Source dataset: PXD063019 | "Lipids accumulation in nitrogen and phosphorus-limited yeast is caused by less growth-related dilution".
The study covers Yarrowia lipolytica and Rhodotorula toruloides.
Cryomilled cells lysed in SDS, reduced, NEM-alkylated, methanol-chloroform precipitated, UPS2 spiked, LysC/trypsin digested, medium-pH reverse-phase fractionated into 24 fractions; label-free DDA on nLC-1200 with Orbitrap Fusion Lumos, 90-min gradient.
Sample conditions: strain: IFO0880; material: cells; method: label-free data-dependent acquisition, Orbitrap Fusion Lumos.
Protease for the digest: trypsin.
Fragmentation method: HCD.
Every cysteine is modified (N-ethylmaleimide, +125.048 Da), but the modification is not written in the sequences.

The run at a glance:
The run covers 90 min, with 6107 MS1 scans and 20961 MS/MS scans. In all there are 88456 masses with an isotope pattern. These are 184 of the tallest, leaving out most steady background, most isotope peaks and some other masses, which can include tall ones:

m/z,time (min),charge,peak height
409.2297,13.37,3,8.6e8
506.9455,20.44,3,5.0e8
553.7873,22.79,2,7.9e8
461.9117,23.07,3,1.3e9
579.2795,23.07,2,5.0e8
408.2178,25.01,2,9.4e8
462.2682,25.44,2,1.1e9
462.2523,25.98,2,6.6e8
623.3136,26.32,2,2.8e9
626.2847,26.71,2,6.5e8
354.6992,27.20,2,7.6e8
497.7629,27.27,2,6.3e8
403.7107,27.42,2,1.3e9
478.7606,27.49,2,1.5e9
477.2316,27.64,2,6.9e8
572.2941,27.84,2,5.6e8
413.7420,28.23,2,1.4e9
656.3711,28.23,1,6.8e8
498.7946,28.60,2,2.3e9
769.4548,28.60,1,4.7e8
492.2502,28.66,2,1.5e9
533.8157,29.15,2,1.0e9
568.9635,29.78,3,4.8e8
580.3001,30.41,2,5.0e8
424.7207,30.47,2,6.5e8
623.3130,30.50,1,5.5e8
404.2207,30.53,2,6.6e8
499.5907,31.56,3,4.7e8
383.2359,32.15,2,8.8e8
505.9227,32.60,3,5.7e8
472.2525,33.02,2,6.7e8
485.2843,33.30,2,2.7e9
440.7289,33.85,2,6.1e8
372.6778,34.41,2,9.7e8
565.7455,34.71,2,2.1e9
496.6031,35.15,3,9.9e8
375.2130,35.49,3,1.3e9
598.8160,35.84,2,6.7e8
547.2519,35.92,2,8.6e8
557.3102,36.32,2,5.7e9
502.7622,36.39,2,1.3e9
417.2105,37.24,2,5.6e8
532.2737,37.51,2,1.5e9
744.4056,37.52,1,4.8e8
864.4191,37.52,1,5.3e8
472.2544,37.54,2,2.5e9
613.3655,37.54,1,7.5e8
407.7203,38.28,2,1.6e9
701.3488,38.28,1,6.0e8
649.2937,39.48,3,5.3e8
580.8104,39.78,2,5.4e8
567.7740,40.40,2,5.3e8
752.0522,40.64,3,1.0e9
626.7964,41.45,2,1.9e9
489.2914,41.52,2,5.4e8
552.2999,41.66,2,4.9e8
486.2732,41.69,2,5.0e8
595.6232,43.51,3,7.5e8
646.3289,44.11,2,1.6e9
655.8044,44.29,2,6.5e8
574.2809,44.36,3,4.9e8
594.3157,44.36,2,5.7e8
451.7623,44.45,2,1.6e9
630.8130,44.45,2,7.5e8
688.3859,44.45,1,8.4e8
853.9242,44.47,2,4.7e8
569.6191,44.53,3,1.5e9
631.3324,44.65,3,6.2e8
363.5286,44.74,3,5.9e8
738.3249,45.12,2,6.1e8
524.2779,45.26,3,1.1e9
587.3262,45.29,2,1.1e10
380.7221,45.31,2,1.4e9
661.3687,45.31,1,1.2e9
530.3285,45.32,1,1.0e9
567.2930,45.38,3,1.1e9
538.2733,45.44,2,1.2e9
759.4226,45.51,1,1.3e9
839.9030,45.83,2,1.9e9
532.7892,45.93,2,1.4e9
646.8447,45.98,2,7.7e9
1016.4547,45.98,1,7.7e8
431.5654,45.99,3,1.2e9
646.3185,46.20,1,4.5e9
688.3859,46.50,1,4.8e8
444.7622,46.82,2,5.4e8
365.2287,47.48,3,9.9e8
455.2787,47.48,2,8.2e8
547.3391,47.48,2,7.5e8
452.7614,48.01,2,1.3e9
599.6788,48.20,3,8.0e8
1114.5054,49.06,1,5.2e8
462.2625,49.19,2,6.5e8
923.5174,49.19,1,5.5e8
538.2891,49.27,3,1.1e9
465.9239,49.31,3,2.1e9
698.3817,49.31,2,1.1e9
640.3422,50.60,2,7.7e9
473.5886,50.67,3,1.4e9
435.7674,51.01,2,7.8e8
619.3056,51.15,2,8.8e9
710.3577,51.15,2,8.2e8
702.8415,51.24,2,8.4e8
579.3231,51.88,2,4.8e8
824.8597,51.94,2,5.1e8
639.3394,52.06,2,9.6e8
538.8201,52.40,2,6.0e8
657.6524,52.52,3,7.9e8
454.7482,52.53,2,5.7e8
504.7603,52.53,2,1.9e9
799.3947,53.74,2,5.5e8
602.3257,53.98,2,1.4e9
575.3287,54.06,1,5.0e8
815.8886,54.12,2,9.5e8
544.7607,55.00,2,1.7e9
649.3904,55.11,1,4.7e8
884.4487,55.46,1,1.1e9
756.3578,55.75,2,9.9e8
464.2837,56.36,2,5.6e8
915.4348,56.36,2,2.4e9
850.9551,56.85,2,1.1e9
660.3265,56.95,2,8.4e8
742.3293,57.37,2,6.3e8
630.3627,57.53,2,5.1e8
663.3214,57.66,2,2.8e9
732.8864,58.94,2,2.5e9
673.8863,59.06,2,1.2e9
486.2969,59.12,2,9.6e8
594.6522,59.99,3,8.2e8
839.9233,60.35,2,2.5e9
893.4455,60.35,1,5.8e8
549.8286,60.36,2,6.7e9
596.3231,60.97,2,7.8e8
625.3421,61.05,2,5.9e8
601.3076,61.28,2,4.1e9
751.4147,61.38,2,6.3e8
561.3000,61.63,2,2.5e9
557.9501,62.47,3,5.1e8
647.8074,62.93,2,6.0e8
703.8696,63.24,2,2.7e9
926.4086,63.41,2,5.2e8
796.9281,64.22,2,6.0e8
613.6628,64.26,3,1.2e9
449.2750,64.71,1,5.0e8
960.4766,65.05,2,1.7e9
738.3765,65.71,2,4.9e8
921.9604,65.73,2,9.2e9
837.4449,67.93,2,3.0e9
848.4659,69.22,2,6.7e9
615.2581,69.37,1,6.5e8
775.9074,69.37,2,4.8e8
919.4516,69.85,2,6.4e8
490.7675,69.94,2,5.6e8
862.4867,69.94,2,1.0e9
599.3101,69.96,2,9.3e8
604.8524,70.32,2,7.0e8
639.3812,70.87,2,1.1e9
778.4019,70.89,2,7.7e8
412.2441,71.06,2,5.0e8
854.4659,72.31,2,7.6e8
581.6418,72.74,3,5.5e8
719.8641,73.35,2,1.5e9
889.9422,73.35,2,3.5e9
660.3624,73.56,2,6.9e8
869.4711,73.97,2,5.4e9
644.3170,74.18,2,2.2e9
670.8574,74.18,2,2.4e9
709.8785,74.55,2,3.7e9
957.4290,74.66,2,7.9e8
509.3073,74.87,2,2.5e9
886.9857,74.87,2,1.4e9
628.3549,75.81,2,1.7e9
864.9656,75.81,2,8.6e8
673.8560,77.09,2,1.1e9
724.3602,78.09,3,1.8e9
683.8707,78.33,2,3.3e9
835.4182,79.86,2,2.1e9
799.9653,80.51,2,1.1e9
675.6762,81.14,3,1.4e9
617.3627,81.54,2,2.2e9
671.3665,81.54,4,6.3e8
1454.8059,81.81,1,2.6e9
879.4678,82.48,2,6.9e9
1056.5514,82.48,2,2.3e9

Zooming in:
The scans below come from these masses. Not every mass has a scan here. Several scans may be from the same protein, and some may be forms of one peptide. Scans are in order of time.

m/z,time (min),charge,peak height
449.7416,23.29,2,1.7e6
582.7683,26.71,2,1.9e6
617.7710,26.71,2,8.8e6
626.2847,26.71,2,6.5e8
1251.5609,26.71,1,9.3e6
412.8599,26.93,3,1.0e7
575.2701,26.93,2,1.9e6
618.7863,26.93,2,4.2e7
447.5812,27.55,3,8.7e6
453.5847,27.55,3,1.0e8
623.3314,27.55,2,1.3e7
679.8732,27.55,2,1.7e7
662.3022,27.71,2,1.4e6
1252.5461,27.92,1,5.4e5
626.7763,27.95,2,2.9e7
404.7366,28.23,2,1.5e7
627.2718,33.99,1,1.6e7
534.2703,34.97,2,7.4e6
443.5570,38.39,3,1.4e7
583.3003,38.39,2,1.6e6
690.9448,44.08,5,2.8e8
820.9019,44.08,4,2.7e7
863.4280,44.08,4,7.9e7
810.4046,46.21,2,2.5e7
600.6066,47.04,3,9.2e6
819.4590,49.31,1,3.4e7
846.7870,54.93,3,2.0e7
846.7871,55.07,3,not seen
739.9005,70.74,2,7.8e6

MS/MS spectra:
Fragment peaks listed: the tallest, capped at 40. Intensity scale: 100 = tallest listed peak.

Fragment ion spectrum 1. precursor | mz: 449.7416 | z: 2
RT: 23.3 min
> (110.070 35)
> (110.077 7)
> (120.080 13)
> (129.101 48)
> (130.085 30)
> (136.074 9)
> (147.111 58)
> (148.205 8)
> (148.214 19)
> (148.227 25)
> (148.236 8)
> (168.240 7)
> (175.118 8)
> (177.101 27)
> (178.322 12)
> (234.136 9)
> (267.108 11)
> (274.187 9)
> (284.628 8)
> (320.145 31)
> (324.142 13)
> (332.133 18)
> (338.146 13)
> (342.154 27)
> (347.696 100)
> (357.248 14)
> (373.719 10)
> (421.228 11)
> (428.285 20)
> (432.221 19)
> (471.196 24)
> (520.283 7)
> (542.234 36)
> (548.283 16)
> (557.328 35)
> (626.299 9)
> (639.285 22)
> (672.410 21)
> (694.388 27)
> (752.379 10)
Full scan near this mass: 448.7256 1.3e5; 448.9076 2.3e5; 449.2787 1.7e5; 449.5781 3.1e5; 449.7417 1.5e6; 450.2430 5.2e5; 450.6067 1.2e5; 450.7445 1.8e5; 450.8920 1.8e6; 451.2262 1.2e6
Top hit: GFHEAPIK
Conf.: 99%
Alternatives: none found
Fragment assignments:
110.070,imm H
120.080,imm F
129.101,y1-H2O+
130.085,y1-NH3+
147.111,y1+
177.101,a2+
267.108,int HE
320.145,b6++
324.142,b3-H2O+
338.146,int HEA
342.154,b3+
347.696,y6++
357.248,y3+
421.228,y7++
428.285,y4+
471.196,b4+
542.234,b5+
557.328,y5+
639.285,b6+
694.388,y6+
752.379,b7+

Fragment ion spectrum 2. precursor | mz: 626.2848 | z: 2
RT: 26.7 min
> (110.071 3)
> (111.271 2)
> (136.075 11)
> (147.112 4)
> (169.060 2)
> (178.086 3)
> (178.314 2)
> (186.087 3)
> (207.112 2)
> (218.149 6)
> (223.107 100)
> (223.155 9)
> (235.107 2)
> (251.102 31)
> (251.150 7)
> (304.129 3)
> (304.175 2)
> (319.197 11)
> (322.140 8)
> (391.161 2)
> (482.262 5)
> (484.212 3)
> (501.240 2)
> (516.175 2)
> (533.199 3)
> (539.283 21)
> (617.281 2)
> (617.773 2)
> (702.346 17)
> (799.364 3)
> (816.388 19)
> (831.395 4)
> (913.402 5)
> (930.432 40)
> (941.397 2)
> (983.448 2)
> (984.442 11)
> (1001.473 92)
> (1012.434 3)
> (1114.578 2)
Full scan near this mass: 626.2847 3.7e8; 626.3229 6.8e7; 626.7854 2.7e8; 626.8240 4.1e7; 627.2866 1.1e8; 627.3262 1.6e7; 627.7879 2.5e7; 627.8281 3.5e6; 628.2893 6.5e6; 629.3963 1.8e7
Top hit: SYANNYGYTAK
Conf.: 99%
Alternatives: none found
Fragment assignments:
136.075,imm Y
147.112,y1+
186.087,int AN
207.112,int YA-CO
218.149,y2+
223.107,a2+
235.107,int YA
251.102,b2+
304.129,b3-H2O+
319.197,y3+
322.140,b3+
482.262,y4+
501.240,y9++
533.199,b5-NH3+
539.283,y5+
617.281,precursor-H2O++
617.773,precursor-NH3++
702.346,y6+
799.364,y7-NH3+
816.388,y7+
913.402,y8-NH3+
930.432,y8+
984.442,y9-NH3+
1001.473,y9+

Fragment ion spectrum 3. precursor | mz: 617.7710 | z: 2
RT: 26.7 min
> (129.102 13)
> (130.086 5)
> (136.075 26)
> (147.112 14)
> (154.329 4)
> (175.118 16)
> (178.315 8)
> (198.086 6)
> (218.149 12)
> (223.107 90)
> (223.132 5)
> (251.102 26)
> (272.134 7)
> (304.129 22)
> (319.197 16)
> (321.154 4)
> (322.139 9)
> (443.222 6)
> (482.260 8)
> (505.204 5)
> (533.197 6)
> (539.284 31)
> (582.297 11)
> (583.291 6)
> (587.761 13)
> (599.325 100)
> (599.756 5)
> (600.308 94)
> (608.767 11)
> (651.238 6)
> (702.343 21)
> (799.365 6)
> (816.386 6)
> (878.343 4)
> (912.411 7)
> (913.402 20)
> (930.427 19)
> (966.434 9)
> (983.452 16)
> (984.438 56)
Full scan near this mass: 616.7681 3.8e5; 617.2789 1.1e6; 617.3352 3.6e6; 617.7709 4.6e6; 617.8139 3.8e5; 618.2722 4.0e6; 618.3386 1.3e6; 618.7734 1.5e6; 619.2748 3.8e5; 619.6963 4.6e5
Relative to scan 2, the neutral mass is about 17.03 Da lighter. The peaks in common include scan 2's b3+, y1+, y2+, y3+, y4+, y5+, y6+ and y7+. Shifted by that mass: scan 2's y8+ to 913.402, y9+ to 984.438.
Top hit: SYAN(-nh3)NYGYTAK
Conf.: 65%
Alternatives: SYANN(-nh3)YGYTAK [10%]
These differ only in where the modification sits.
Fragment assignments for the leading candidate:
129.102,y1-H2O+
130.086,y1-NH3+
136.075,imm Y
147.112,y1+
218.149,y2+
223.107,a2+
251.102,b2+
304.129,b3-H2O+
319.197,y3+
322.139,b3+
482.260,y4+
505.204,a5+
533.197,b5+
539.284,y5+
608.767,precursor-H2O++
702.343,y6+
799.365,y7-NH3+
816.386,y7+
913.402,y8+
966.434,y9-H2O+
984.438,y9+

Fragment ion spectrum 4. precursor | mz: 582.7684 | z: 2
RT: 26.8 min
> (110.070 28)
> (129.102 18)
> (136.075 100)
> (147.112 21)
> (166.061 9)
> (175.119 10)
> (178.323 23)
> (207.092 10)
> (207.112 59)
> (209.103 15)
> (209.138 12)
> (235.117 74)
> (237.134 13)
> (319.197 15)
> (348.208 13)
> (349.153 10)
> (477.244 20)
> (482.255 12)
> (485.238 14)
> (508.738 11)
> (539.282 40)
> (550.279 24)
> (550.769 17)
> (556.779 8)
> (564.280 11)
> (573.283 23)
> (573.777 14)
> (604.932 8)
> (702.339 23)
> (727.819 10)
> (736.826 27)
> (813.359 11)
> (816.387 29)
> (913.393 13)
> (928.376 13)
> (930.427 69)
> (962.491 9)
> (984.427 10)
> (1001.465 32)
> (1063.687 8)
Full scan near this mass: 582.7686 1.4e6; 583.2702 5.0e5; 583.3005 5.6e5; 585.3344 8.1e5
Against scan 2, the neutral mass is about 87.03 Da lighter. The two peak together, so the shorter may have broken off the longer in the ion source. Shared peaks include scan 2's y1+, y3+, y4+, y5+, y6+, y7+, y8+ and y9+.
Top hit: YANNYGYTAK
Conf.: 99%
Alternatives: none found
Fragment assignments:
129.102,y1-H2O+
136.075,imm Y
147.112,y1+
207.112,a2+
319.197,y3+
349.153,b3+
482.255,y4+
539.282,y5+
702.339,y6+
816.387,y7+
913.393,y8-NH3+
930.427,y8+
984.427,y9-NH3+
1001.465,y9+

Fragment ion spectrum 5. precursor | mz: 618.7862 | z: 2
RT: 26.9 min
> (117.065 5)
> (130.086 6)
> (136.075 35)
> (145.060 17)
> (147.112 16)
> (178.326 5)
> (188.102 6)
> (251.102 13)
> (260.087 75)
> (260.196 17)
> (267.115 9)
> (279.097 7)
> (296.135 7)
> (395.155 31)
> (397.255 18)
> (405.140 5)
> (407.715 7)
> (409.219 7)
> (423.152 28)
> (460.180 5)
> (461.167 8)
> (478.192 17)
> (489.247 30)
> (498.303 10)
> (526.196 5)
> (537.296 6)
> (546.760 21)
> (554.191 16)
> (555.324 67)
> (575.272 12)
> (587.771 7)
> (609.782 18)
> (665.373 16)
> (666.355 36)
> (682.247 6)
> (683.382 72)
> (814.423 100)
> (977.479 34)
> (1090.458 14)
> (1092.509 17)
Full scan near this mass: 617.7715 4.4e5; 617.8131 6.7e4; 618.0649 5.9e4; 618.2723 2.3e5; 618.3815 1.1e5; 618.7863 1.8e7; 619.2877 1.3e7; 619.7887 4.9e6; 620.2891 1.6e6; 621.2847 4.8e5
Top hit: SGDYMQGTHLK
Conf.: 99%
Alternatives: none found
Fragment assignments:
117.065,a2+
130.086,y1-NH3+
136.075,imm Y
145.060,b2+
147.112,y1+
251.102,int DY-CO
260.087,b3+
260.196,y2+
279.097,int DY
296.135,int GTH
395.155,a4+
397.255,y3+
405.140,b4-H2O+
407.715,y7++
409.219,int GTHL
423.152,b4+
489.247,y8++
498.303,y4+
526.196,a5+
546.760,y9++
554.191,b5+
555.324,y5+
575.272,y10++
609.782,precursor-H2O++
665.373,y6-H2O+
666.355,y6-NH3+
682.247,b6+
683.382,y6+
814.423,y7+
977.479,y8+
1090.458,b10+
1092.509,y9+

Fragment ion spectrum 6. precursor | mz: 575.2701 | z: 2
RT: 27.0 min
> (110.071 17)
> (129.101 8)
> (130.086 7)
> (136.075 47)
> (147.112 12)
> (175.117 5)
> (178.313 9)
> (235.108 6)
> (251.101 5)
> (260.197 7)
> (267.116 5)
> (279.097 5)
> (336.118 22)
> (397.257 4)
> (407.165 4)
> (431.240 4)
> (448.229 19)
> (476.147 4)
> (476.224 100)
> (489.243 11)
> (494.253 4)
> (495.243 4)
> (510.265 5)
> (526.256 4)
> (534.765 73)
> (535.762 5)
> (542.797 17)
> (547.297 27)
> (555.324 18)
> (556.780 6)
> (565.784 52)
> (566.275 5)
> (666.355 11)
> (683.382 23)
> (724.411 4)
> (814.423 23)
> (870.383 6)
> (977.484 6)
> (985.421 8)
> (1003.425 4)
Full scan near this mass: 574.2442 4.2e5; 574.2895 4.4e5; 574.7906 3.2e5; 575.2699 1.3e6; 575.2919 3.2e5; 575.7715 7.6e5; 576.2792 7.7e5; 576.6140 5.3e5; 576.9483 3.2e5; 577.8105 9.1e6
Relative to scan 5, this peptide measures about 87.03 Da lighter. The two peak together, so the shorter may have broken off the longer in the ion source. Shared peaks include scan 5's y1+, y2+, y3+, y5+, y6+, y7+, y8+ and y8++. Moved by the same mass: that scan's b4+ to 336.118 (b3+ here), b10+ to 1003.425 (b9+ here).
Top hit: GDYMQGTHLK
Conf.: 99%
Alternatives: none found
Fragment assignments:
110.071,imm H
129.101,y1-H2O+
130.086,y1-NH3+
136.075,imm Y
147.112,y1+
260.197,y2+
336.118,b3+
397.257,y3+
489.243,y8++
555.324,y5+
666.355,y6-NH3+
683.382,y6+
814.423,y7+
977.484,y8+
985.421,b9-H2O+
1003.425,b9+

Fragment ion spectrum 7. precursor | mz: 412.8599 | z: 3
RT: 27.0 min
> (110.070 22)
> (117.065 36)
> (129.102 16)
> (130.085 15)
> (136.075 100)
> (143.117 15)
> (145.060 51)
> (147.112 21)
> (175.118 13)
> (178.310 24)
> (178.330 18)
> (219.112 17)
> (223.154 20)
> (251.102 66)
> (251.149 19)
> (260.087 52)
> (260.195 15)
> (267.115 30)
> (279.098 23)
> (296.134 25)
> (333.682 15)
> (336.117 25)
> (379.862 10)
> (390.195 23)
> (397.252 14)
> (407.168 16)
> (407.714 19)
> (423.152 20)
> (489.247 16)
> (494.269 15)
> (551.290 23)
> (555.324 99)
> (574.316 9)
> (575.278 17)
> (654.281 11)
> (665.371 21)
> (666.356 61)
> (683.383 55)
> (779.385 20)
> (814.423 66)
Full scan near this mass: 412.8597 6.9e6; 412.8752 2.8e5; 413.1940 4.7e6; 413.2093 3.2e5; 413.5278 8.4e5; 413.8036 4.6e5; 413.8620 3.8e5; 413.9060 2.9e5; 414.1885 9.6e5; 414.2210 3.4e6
Same neutral mass as scan 5, in a different charge state and at about the same time. Recurring here: scan 5's y2+, y3+, y5+, y6+, y7+, y7++, y8++ and y10++.
Top hit: SGDYMQGTHLK
Conf.: 99%
Alternatives: none found
Fragment assignments:
110.070,imm H
117.065,a2+
129.102,y1-H2O+
130.085,y1-NH3+
136.075,imm Y
145.060,b2+
147.112,y1+
223.154,int HL-CO
251.102,int DY-CO
251.149,int HL
260.087,b3+
260.195,y2+
279.098,int DY
296.134,int GTH
333.682,y6-NH3++
336.117,int GDY
397.252,y3+
407.714,y7++
423.152,b4+
489.247,y8++
555.324,y5+
575.278,y10++
665.371,y6-H2O+
666.356,y6-NH3+
683.383,y6+
814.423,y7+

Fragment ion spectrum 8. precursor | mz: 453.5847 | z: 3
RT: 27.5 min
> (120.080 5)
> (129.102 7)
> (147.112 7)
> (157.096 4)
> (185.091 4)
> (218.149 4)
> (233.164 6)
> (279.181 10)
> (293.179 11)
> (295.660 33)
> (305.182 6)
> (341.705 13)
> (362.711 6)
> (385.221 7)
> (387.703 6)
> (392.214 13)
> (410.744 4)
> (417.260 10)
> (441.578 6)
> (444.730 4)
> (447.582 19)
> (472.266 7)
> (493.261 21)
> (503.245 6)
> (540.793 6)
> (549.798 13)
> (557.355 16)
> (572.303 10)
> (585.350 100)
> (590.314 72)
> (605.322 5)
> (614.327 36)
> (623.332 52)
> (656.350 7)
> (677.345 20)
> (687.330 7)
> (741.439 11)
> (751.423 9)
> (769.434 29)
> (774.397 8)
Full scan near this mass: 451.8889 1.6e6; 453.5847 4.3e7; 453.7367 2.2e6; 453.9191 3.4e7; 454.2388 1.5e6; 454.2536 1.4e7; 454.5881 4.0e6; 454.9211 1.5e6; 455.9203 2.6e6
Top hit: IFRPAPSPTSSAK
Conf.: 99%
Alternatives: none found
Fragment assignments:
120.080,imm F
129.102,y1-H2O+
147.112,y1+
157.096,int PS-CO
185.091,int PS
218.149,y2+
233.164,a2+
293.179,b5++
295.660,y6++
305.182,y3+
341.705,b6++
385.221,b7++
387.703,y8++
392.214,y4+
417.260,b3+
447.582,precursor-H2O+++
472.266,int FRPA
493.261,y5+
540.793,y11-H2O++
549.798,y11++
557.355,a5+
572.303,y6-H2O+
585.350,b5+
590.314,y6+
614.327,y12-H2O++
623.332,y12++
677.345,y7+
741.439,a7+
751.423,b7-H2O+
769.434,b7+
774.397,y8+

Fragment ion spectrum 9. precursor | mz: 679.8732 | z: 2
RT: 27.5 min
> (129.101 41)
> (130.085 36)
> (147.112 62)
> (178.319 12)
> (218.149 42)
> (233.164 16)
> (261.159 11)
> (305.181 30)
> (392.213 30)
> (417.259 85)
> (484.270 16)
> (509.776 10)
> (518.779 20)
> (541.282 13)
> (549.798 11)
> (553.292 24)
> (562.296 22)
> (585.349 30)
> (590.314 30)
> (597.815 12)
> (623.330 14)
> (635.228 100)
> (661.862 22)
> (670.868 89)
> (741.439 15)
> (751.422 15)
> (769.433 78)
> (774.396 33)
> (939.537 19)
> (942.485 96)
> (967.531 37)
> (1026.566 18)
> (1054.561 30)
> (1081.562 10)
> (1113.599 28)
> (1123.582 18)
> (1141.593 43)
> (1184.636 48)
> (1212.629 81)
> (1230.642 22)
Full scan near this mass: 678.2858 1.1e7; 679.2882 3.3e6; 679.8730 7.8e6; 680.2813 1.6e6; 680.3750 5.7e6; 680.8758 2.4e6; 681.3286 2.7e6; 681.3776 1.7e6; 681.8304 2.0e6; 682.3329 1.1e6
The same neutral mass as scan 8, at another charge and at about the same time. Shared peaks include that scan's y1+, y2+, y3+, y4+, y6+, y8+, y11++ and y12++.
Top hit: IFRPAPSPTSSAK
Conf.: 99%
Alternatives: none found
Fragment assignments:
129.101,y1-H2O+
130.085,y1-NH3+
147.112,y1+
218.149,y2+
233.164,a2+
261.159,b2+
305.181,y3+
392.213,y4+
417.259,b3+
484.270,b9++
518.779,b10-H2O++
541.282,y11-NH3++
549.798,y11++
562.296,b11-H2O++
585.349,b5+
590.314,y6+
597.815,b12-H2O++
623.330,y12++
670.868,precursor-H2O++
741.439,a7+
751.422,b7-H2O+
769.433,b7+
774.396,y8+
939.537,a9+
942.485,y10+
967.531,b9+
1026.566,a10+
1054.561,b10+
1081.562,y11-NH3+
1113.599,a11+
1123.582,b11-H2O+
1141.593,b11+
1184.636,a12+
1212.629,b12+

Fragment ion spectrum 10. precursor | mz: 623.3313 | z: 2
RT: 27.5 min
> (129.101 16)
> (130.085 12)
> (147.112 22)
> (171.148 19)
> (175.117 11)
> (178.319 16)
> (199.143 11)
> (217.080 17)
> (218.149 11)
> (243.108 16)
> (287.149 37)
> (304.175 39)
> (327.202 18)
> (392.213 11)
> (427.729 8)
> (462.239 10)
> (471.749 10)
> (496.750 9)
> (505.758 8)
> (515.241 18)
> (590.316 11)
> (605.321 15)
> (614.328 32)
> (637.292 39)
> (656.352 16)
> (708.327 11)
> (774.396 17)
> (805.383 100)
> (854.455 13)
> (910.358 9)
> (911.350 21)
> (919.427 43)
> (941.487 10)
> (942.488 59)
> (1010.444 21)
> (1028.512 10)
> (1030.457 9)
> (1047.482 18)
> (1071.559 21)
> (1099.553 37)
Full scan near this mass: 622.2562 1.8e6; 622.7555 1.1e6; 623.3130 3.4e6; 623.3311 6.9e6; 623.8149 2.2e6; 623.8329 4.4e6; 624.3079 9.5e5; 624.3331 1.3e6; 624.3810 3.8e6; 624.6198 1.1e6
Against scan 9, this peptide measures about 113.08 Da lighter. The two peak together, so the shorter may have broken off the longer in the ion source. Shared peaks include that scan's y1+, y2+, y4+, y6+, y8+ and y10+. Shifted by that mass, divided by the ion's charge: that scan's b3+ to 304.175 (b2+ here), b7+ to 656.352 (b6+ here), b9+ to 854.455 (b8+ here), b9++ to 427.729 (b8++ here), b10+ to 941.487 (b9+ here).
Top hit: FRPAPSPTSSAK
Conf.: 99%
Alternatives: none found
Fragment assignments:
129.101,y1-H2O+
130.085,y1-NH3+
147.112,y1+
218.149,y2+
287.149,b2-NH3+
304.175,b2+
392.213,y4+
427.729,b8++
462.239,b9-H2O++
471.749,y10++
505.758,b10-H2O++
590.316,y6+
614.328,precursor-H2O++
656.352,b6+
774.396,y8+
854.455,b8+
941.487,b9+
942.488,y10+
1028.512,b10+
1071.559,a11+
1099.553,b11+

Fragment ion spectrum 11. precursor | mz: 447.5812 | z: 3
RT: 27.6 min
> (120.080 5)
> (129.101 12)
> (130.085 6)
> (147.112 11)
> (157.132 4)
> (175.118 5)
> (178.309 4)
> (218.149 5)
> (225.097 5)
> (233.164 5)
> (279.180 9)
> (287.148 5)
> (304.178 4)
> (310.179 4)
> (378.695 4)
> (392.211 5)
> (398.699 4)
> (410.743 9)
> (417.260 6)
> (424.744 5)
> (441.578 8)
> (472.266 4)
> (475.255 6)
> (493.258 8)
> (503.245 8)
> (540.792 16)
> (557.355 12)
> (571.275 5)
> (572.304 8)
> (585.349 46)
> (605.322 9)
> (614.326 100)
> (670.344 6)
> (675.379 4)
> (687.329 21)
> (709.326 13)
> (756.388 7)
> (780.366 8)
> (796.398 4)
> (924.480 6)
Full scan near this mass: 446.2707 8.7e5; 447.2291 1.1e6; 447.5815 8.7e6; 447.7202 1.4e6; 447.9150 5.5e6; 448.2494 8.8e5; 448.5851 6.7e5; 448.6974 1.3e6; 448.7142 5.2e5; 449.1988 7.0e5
Top hit: IFRPAPS(-h2o)PTSSAK
Conf.: 40%
Alternatives: IFRPAPSPT(-h2o)SSAK [40%]
These differ only in where the modification sits.
Fragment assignments for the leading candidate:
120.080,imm F
129.101,y1-H2O+
130.085,y1-NH3+
147.112,y1+
218.149,y2+
233.164,a2+
287.148,y6-NH3++
304.178,int FR
378.695,y8++
392.211,y4+
417.260,b3+
424.744,b8++
441.578,precursor-H2O+++
472.266,int FRPA
475.255,y5-H2O+
493.258,y5+
540.792,y11++
557.355,a5+
572.304,y6-H2O+
585.349,b5+
605.322,y12-H2O++
614.326,y12++
756.388,y8+
924.480,y10+

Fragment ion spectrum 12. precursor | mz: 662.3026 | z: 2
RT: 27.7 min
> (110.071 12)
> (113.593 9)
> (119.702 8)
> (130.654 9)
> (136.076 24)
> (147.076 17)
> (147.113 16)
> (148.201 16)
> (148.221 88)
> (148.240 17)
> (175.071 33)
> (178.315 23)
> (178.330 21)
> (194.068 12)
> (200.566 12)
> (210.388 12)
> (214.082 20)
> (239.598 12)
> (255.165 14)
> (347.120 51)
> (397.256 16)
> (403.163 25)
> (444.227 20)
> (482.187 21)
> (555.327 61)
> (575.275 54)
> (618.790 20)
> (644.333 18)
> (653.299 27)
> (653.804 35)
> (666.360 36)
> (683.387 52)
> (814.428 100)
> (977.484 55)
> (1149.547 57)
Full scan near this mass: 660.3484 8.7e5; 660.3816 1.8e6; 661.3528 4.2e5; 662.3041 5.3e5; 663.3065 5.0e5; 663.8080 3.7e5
Against scan 7, this peptide measures about 87.03 Da heavier. Shared peaks include scan 7's y1+, y3+, y5+, y6+, y7+ and y10++. Shifted by that mass: scan 7's b3+ to 347.120 (b4+ here).
Top hit: SSGDYMQGTHLK
Conf.: 99%
Alternatives: none found
Fragment assignments:
110.071,imm H
136.076,imm Y
147.076,a2+
147.113,y1+
175.071,b2+
214.082,b3-H2O+
347.120,b4+
397.256,y3+
555.327,y5+
575.275,y10++
618.790,y11++
653.299,precursor-H2O++
653.804,precursor-H2O++ M+1
666.360,y6-NH3+
683.387,y6+
814.428,y7+
977.484,y8+
1149.547,y10+

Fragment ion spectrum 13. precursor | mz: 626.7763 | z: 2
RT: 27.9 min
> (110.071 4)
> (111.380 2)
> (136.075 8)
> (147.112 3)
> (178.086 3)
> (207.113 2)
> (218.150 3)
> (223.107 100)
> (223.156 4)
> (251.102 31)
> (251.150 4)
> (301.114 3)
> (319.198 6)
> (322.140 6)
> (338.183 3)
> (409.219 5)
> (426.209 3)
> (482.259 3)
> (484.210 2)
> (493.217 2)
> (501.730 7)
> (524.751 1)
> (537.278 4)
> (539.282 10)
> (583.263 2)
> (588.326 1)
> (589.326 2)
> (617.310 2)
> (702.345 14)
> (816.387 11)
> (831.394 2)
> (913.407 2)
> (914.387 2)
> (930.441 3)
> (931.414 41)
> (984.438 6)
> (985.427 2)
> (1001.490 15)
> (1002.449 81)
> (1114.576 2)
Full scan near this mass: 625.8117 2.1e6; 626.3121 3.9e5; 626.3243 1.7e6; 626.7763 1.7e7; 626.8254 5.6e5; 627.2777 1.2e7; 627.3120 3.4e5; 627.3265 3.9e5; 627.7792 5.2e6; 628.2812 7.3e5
Against scan 2, this peptide measures about 0.98 Da heavier. Shared peaks include that scan's b3+, y1+, y2+, y3+, y4+, y5+, y6+ and y7+. Shifted by that mass, divided by the ion's charge: that scan's y8+ to 931.414, y9+ to 1002.449, y9++ to 501.730.
Top hit: SYAN(deam)NYGYTAK
Conf.: 98%
Alternatives: none found
Fragment assignments:
136.075,imm Y
147.112,y1+
218.150,y2+
223.107,a2+
251.102,b2+
301.114,int AN(deam)N
319.198,y3+
322.140,b3+
482.259,y4+
493.217,y9-NH3++
501.730,y9++
539.282,y5+
583.263,y10++
702.345,y6+
816.387,y7+
913.407,y8-H2O+
914.387,y8-NH3+
931.414,y8+
984.438,y9-H2O+
985.427,y9-NH3+
1002.449,y9+

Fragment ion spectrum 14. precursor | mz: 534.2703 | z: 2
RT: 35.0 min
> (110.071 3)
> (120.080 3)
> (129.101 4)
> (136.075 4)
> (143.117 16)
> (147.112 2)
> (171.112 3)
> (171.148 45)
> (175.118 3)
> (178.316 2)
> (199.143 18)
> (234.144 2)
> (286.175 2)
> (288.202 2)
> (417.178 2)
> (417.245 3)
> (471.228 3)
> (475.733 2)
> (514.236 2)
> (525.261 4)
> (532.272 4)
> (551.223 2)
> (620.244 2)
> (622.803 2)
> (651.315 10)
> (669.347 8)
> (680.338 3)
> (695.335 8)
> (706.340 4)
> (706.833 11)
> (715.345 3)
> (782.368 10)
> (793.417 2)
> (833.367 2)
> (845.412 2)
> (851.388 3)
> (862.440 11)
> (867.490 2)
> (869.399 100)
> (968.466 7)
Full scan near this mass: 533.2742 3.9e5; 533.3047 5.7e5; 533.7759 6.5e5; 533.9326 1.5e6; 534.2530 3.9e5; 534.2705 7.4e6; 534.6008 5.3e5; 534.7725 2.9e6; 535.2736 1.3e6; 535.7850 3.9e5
Top hit: VVSSYDELR
Conf.: 99%
Alternatives: none found
Fragment assignments:
136.075,imm Y
171.148,a2+
175.118,y1+
199.143,b2+
286.175,b3+
288.202,y2+
417.245,y3+
475.733,y8-H2O++
525.261,precursor-H2O++
532.272,y4+
695.335,y5+
782.368,y6+
851.388,y7-H2O+
869.399,y7+
968.466,y8+

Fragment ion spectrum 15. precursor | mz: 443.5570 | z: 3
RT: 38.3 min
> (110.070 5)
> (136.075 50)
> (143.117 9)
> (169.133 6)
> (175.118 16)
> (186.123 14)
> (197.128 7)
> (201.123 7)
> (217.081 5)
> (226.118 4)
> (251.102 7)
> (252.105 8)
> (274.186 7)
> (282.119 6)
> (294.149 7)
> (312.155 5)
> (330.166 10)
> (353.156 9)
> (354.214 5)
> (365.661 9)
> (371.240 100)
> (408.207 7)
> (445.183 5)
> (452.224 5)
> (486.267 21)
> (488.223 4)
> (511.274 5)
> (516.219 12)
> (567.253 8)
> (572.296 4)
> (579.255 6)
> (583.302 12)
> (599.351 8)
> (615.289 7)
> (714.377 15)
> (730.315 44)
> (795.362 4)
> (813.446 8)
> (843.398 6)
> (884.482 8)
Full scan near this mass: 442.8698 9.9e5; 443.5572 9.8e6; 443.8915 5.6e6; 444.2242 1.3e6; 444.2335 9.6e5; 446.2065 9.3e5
Top hit: YGSHAVDIDPVR
Conf.: 99%
Alternatives: none found
Fragment assignments:
110.070,imm H
136.075,imm Y
169.133,int PV-CO
175.118,y1+
186.123,y3++
197.128,int PV
274.186,y2+
282.119,int GSH
312.155,int DPV
353.156,int GSHA
354.214,y3-NH3+
365.661,b7++
371.240,y3+
445.183,b4+
486.267,y4+
488.223,a5+
511.274,y9++
516.219,b5+
583.302,y11++
599.351,y5+
615.289,b6+
714.377,y6+
730.315,b7+
813.446,y7+
843.398,b8+
884.482,y8+

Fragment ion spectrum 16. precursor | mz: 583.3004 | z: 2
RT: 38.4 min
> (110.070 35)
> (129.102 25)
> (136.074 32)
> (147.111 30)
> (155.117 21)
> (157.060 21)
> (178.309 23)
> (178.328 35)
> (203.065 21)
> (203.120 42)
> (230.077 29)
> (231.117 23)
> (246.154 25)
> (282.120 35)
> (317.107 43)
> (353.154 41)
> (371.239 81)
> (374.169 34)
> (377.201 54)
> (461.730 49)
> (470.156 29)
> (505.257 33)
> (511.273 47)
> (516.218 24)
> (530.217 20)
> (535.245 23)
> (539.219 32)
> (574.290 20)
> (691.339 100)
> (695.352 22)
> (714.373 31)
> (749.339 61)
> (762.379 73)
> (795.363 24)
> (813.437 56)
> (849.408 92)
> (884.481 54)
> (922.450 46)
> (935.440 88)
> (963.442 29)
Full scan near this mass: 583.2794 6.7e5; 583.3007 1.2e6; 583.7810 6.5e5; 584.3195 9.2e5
Against scan 15, this peptide measures about 163.06 Da lighter. The two peak together, so the shorter may have broken off the longer in the ion source. Recurring here: that scan's y3+, y6+, y7+, y8+ and y9++. Moved by the same mass: scan 15's b4+ to 282.120 (b3+ here), b5+ to 353.154 (b4+ here).
Top hit: GSHAVDIDPVR
Conf.: 99%
Alternatives: none found
Fragment assignments:
110.070,imm H
282.120,b3+
353.154,b4+
371.239,y3+
511.273,y9++
574.290,precursor-H2O++
714.373,y6+
795.363,b8+
813.437,y7+
884.481,y8+

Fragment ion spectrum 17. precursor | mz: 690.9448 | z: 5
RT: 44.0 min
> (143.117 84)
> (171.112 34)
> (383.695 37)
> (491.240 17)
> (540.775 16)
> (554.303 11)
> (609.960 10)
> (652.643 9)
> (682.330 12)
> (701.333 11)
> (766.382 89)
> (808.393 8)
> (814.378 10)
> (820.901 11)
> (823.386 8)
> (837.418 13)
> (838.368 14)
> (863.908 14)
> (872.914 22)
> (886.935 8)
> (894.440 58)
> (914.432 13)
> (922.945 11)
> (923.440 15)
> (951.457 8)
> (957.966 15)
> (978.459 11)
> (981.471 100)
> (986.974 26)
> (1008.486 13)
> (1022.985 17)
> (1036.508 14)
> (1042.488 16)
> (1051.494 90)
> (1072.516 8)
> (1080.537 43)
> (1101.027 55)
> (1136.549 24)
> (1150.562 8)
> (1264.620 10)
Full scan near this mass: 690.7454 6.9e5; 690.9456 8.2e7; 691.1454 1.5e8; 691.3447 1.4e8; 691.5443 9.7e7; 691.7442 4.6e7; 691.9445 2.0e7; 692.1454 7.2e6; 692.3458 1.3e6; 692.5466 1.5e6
Top hit: AVEAEGQSHVPAERPEGAVTQAGVVSGAPDELHR
Conf.: 90%
Alternatives: none found
Fragment assignments:
143.117,a2+
171.112,b2+
383.695,y6++
491.240,y9++
540.775,y10++
554.303,y4+
766.382,y6+
837.418,y7+
863.908,b17-H2O++
872.914,b17++
894.440,y8+
957.966,b19++
981.471,y9+
1072.516,b21++
1080.537,y10+
1136.549,b23++

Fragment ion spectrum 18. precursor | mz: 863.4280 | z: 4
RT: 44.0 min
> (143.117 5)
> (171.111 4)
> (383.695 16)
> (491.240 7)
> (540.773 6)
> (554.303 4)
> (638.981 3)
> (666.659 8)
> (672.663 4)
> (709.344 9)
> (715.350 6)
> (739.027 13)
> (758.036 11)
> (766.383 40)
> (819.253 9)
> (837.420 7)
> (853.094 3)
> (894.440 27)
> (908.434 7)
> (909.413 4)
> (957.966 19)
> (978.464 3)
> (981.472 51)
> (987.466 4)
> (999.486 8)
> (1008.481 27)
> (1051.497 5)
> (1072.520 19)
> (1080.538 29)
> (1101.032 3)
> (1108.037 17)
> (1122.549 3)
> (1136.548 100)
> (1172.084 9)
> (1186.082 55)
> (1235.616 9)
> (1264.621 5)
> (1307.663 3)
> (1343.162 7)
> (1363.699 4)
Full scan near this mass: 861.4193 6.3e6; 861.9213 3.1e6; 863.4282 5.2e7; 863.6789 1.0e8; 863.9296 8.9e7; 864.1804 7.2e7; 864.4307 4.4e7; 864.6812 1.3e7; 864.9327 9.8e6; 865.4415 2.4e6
Same neutral mass as scan 17, at another charge and at about the same time. Recurring here: that scan's y6+, y6++, y7+, y8+, y9+, y9++, y10+ and y10++.
Top hit: AVEAEGQSHVPAERPEGAVTQAGVVSGAPDELHR
Conf.: 90%
Alternatives: none found
Fragment assignments:
143.117,a2+
171.111,b2+
383.695,y6++
491.240,y9++
540.773,y10++
554.303,y4+
638.981,b19+++
672.663,b20+++
715.350,b21+++
739.027,b22+++
758.036,b23+++
766.383,y6+
837.420,y7+
853.094,b26+++
894.440,y8+
908.434,b18++
957.966,b19++
981.472,y9+
999.486,b20-H2O++
1008.481,b10+
1072.520,b21++
1080.538,y10+
1108.037,b22++
1136.548,b23++
1186.082,b24++
1235.616,b25++
1307.663,y13+
1343.162,b28++

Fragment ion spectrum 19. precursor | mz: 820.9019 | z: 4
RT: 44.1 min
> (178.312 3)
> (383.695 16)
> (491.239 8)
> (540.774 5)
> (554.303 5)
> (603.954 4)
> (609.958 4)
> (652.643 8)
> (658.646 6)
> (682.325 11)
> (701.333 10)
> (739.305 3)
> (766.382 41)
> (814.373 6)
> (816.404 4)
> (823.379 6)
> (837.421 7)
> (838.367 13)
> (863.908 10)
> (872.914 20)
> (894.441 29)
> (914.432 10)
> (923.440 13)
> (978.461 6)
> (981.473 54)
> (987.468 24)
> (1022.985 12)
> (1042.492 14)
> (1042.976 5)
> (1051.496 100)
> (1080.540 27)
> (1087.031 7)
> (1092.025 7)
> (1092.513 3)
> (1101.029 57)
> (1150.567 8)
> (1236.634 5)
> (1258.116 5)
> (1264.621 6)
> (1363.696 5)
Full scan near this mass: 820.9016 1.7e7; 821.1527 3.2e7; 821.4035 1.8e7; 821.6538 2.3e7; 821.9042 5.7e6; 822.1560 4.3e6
Relative to scan 18, the neutral mass is about 170.10 Da lighter. The two peak together, so the shorter may have broken off the longer in the ion source. The peaks in common include that scan's y6+, y6++, y7+, y8+, y9+, y9++, y10+ and y10++. Shifted by that mass, divided by the ion's charge: that scan's b10+ to 838.367 (b8+ here), b18++ to 823.379 (b16++ here), b19++ to 872.914 (b17++ here), b21++ to 987.468 (b19++ here), b21+++ to 658.646 (b19+++ here).
Top hit: EAEGQSHVPAERPEGAVTQAGVVSGAPDELHR
Conf.: 90%
Alternatives: none found
Fragment assignments:
383.695,y6++
491.239,y9++
540.774,y10++
554.303,y4+
658.646,b19+++
682.325,b20+++
701.333,b21+++
739.305,b7+
766.382,y6+
814.373,b16-H2O++
816.404,precursor-H2O++++
823.379,b16++
837.421,y7+
838.367,b8+
863.908,b17-H2O++
872.914,b17++
894.441,y8+
914.432,b18-H2O++
923.440,b18++
978.461,b19-H2O++
981.473,y9+
987.468,b19++
1022.985,b20++
1042.492,b21-H2O++
1042.976,b21-NH3++
1051.496,b21++
1080.540,y10+
1092.025,b22-H2O++
1092.513,b22-NH3++
1101.029,b22++
1150.567,b23++
1236.634,y12+
1258.116,b26++

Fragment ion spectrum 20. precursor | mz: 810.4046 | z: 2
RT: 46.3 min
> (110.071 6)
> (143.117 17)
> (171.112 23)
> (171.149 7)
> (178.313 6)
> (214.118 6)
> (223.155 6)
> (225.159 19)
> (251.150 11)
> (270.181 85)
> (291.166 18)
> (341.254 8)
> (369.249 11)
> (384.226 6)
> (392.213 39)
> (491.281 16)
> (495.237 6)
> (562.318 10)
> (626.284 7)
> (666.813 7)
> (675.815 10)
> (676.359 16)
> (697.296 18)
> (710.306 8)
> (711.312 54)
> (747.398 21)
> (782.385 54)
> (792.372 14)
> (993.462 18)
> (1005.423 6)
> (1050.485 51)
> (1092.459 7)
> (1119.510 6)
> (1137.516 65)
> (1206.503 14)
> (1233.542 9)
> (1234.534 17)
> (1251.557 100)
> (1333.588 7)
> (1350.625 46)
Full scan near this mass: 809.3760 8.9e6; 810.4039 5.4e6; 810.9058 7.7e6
Top hit: unidentified

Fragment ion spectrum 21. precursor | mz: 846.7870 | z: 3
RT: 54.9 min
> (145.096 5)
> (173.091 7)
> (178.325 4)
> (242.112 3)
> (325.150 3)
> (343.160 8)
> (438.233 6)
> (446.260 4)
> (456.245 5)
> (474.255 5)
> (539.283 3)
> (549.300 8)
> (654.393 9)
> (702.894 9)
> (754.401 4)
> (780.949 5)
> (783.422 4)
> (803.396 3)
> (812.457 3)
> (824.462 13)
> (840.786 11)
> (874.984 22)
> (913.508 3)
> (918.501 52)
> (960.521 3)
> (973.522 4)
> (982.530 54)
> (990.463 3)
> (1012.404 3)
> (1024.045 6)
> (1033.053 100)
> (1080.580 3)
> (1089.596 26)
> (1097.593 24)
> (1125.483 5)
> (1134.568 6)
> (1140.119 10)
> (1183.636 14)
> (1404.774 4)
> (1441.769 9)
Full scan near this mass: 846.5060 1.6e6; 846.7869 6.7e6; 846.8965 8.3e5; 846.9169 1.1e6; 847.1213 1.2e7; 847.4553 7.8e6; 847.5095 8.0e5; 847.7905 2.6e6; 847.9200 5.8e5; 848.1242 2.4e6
Top hit: TASTLTQSTSRPPIPSTSAPALTPR
Conf.: 99%
Alternatives: none found
Fragment assignments:
145.096,a2+
173.091,b2+
242.112,b3-H2O+
343.160,b4-H2O+
446.260,a5+
456.245,b5-H2O+
474.255,b5+
549.300,y11++
654.393,y6+
702.894,y14++
780.949,y15++
812.457,y8+
824.462,y16++
840.786,precursor-H2O+++
874.984,y17++
913.508,y9+
918.501,y18++
973.522,y19-H2O++
982.530,y19++
1024.045,y20-H2O++
1033.053,y20++
1089.596,y21++
1097.593,y11+
1134.568,b11+
1140.119,y22++
1183.636,y23++
1404.774,y14+
1441.769,b14+

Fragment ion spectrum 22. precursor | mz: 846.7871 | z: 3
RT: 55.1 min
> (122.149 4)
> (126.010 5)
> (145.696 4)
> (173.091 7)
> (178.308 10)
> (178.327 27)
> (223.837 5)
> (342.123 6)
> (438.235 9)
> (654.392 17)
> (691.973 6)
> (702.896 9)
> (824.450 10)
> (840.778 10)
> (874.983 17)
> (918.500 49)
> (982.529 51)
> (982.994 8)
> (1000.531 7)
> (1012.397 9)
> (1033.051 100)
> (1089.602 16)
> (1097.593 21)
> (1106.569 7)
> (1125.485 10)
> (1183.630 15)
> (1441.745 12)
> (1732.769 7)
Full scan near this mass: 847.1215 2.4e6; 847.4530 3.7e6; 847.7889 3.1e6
The same precursor as scan 21 and at about the same time. Recurring here: scan 21's y14++, y16++, y17++, y18++, y19++, y20++, y21++ and y23++.
Top hit: TASTLTQSTSRPPIPSTSAPALTPR
Conf.: 90%
Alternatives: none found
Fragment assignments:
173.091,b2+
654.392,y6+
702.896,y14++
824.450,y16++
840.778,precursor-H2O+++
874.983,y17++
918.500,y18++
982.529,y19++
982.994,b20-NH3++
1000.531,y10+
1033.051,y20++
1089.602,y21++
1097.593,y11+
1183.630,y23++
1441.745,b14+

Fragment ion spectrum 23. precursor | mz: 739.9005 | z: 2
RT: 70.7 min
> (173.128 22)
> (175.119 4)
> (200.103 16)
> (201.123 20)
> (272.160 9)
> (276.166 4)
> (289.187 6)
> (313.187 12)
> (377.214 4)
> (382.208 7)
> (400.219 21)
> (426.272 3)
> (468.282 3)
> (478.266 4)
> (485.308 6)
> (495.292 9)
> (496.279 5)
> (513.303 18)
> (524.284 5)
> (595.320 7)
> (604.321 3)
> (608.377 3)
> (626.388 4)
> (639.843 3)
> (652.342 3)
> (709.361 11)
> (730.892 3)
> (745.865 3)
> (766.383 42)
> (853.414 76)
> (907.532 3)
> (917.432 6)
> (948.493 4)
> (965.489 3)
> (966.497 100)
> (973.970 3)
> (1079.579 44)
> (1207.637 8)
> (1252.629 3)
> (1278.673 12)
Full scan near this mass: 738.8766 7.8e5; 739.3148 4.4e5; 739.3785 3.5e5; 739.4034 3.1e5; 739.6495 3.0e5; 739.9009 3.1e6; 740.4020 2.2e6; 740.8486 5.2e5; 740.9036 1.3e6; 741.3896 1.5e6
Top hit: SIAQILSGGQFTTR
Conf.: 99%
Alternatives: none found
Fragment assignments:
173.128,a2+
175.119,y1+
200.103,int AQ
201.123,b2+
272.160,b3+
276.166,y2+
313.187,int IAQ
377.214,y3+
382.208,b4-H2O+
400.219,b4+
426.272,int IAQI
485.308,a5+
495.292,b5-H2O+
496.279,b5-NH3+
513.303,b5+
524.284,y4+
595.320,y11-H2O++
604.321,y11++
608.377,b6-H2O+
626.388,b6+
639.843,y12++
652.342,y5+
709.361,y6+
730.892,precursor-H2O++
766.383,y7+
853.414,y8+
948.493,y9-H2O+
966.497,y9+
1079.579,y10+
1207.637,y11+
1278.673,y12+

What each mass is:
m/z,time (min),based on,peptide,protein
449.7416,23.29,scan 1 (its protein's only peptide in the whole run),GFHEAPIK,FGENESH: predicted gene_2.678 protein (A0A0K3C9V0) (rests on one peptide)
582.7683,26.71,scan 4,YANNYGYTAK,"NADH dehydrogenase [ubiquinone] iron-sulfur protein 4, mitochondrial (A0A061B346)"
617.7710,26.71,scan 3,SYAN(-nh3)NYGYTAK (uncertain),"NADH dehydrogenase [ubiquinone] iron-sulfur protein 4, mitochondrial (A0A061B346), if the peptide is right"
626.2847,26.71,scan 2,SYANNYGYTAK,"NADH dehydrogenase [ubiquinone] iron-sulfur protein 4, mitochondrial (A0A061B346)"
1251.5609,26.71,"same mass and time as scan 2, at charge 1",SYANNYGYTAK,"NADH dehydrogenase [ubiquinone] iron-sulfur protein 4, mitochondrial (A0A061B346)"
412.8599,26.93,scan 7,SGDYMQGTHLK,"NADH dehydrogenase [ubiquinone] iron-sulfur protein 4, mitochondrial (A0A061B346)"
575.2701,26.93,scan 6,GDYMQGTHLK,"NADH dehydrogenase [ubiquinone] iron-sulfur protein 4, mitochondrial (A0A061B346)"
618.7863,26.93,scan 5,SGDYMQGTHLK,"NADH dehydrogenase [ubiquinone] iron-sulfur protein 4, mitochondrial (A0A061B346)"
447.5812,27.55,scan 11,IFRPAPS(-h2o)PTSSAK (only a guess),"NADH dehydrogenase [ubiquinone] iron-sulfur protein 4, mitochondrial (A0A061B346), if the peptide is right"
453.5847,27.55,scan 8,IFRPAPSPTSSAK,"NADH dehydrogenase [ubiquinone] iron-sulfur protein 4, mitochondrial (A0A061B346)"
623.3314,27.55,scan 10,FRPAPSPTSSAK,"NADH dehydrogenase [ubiquinone] iron-sulfur protein 4, mitochondrial (A0A061B346)"
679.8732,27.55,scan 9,IFRPAPSPTSSAK,"NADH dehydrogenase [ubiquinone] iron-sulfur protein 4, mitochondrial (A0A061B346)"
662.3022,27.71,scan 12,SSGDYMQGTHLK,"NADH dehydrogenase [ubiquinone] iron-sulfur protein 4, mitochondrial (A0A061B346)"
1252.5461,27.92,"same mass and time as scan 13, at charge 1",SYAN(deam)NYGYTAK,"NADH dehydrogenase [ubiquinone] iron-sulfur protein 4, mitochondrial (A0A061B346)"
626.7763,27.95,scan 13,SYAN(deam)NYGYTAK,"NADH dehydrogenase [ubiquinone] iron-sulfur protein 4, mitochondrial (A0A061B346)"
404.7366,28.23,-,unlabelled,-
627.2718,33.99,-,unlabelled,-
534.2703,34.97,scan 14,VVSSYDELR,Alanine--tRNA ligase (A0A0K3C8S3)
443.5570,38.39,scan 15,YGSHAVDIDPVR,BY PROTMAP: gi|472587342|gb|EMS24841.1| muconate cycloisomerase [Rhodosporidium toruloides NP11] gi|647401270|emb|CDR47398.1| RHTO0S14e03092g1_1 [Rhodosporidium toruloides] (A0A0K3C9P6)
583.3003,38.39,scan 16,GSHAVDIDPVR,BY PROTMAP: gi|472587342|gb|EMS24841.1| muconate cycloisomerase [Rhodosporidium toruloides NP11] gi|647401270|emb|CDR47398.1| RHTO0S14e03092g1_1 [Rhodosporidium toruloides] (A0A0K3C9P6)
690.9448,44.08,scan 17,AVEAEGQSHVPAERPEGAVTQAGVVSGAPDELHR,"NADH dehydrogenase [ubiquinone] iron-sulfur protein 4, mitochondrial (A0A061B346)"
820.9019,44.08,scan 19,EAEGQSHVPAERPEGAVTQAGVVSGAPDELHR,"NADH dehydrogenase [ubiquinone] iron-sulfur protein 4, mitochondrial (A0A061B346)"
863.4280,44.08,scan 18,AVEAEGQSHVPAERPEGAVTQAGVVSGAPDELHR,"NADH dehydrogenase [ubiquinone] iron-sulfur protein 4, mitochondrial (A0A061B346)"
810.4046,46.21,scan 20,unlabelled,-
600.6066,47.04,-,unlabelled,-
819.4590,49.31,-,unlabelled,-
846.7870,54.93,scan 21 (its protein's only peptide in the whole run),TASTLTQSTSRPPIPSTSAPALTPR,Uncharacterized protein (A0A0K3CHK7) (rests on one peptide)
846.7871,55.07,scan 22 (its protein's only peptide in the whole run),TASTLTQSTSRPPIPSTSAPALTPR,Uncharacterized protein (A0A0K3CHK7) (rests on one peptide)
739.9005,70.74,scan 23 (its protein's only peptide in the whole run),SIAQILSGGQFTTR,DNA topoisomerase (A0A511KI03) (rests on one peptide)

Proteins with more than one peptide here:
- Scans 2, 4, 5, 6, 7, 8, 9, 10, 12, 13, 17, 18 and 19: 9 peptides of NADH dehydrogenase [ubiquinone] iron-sulfur protein 4, mitochondrial (RHTO0S_09e01530g, A0A061B346). These scans cover residues 30-63, 68-80, 108-119 and 151-161 of its 169 residues. Scans 3 and 11 may belong here too.
- Scans 15 and 16: 2 peptides of BY PROTMAP: gi|472587342|gb|EMS24841.1| muconate cycloisomerase [Rhodosporidium toruloides NP11] gi|647401270|emb|CDR47398.1| RHTO0S14e03092g1_1 [Rhodosporidium toruloides] (FGENESH: predicted gene_2.628, A0A0K3C9P6). These scans cover residues 177-188 of its 436 residues.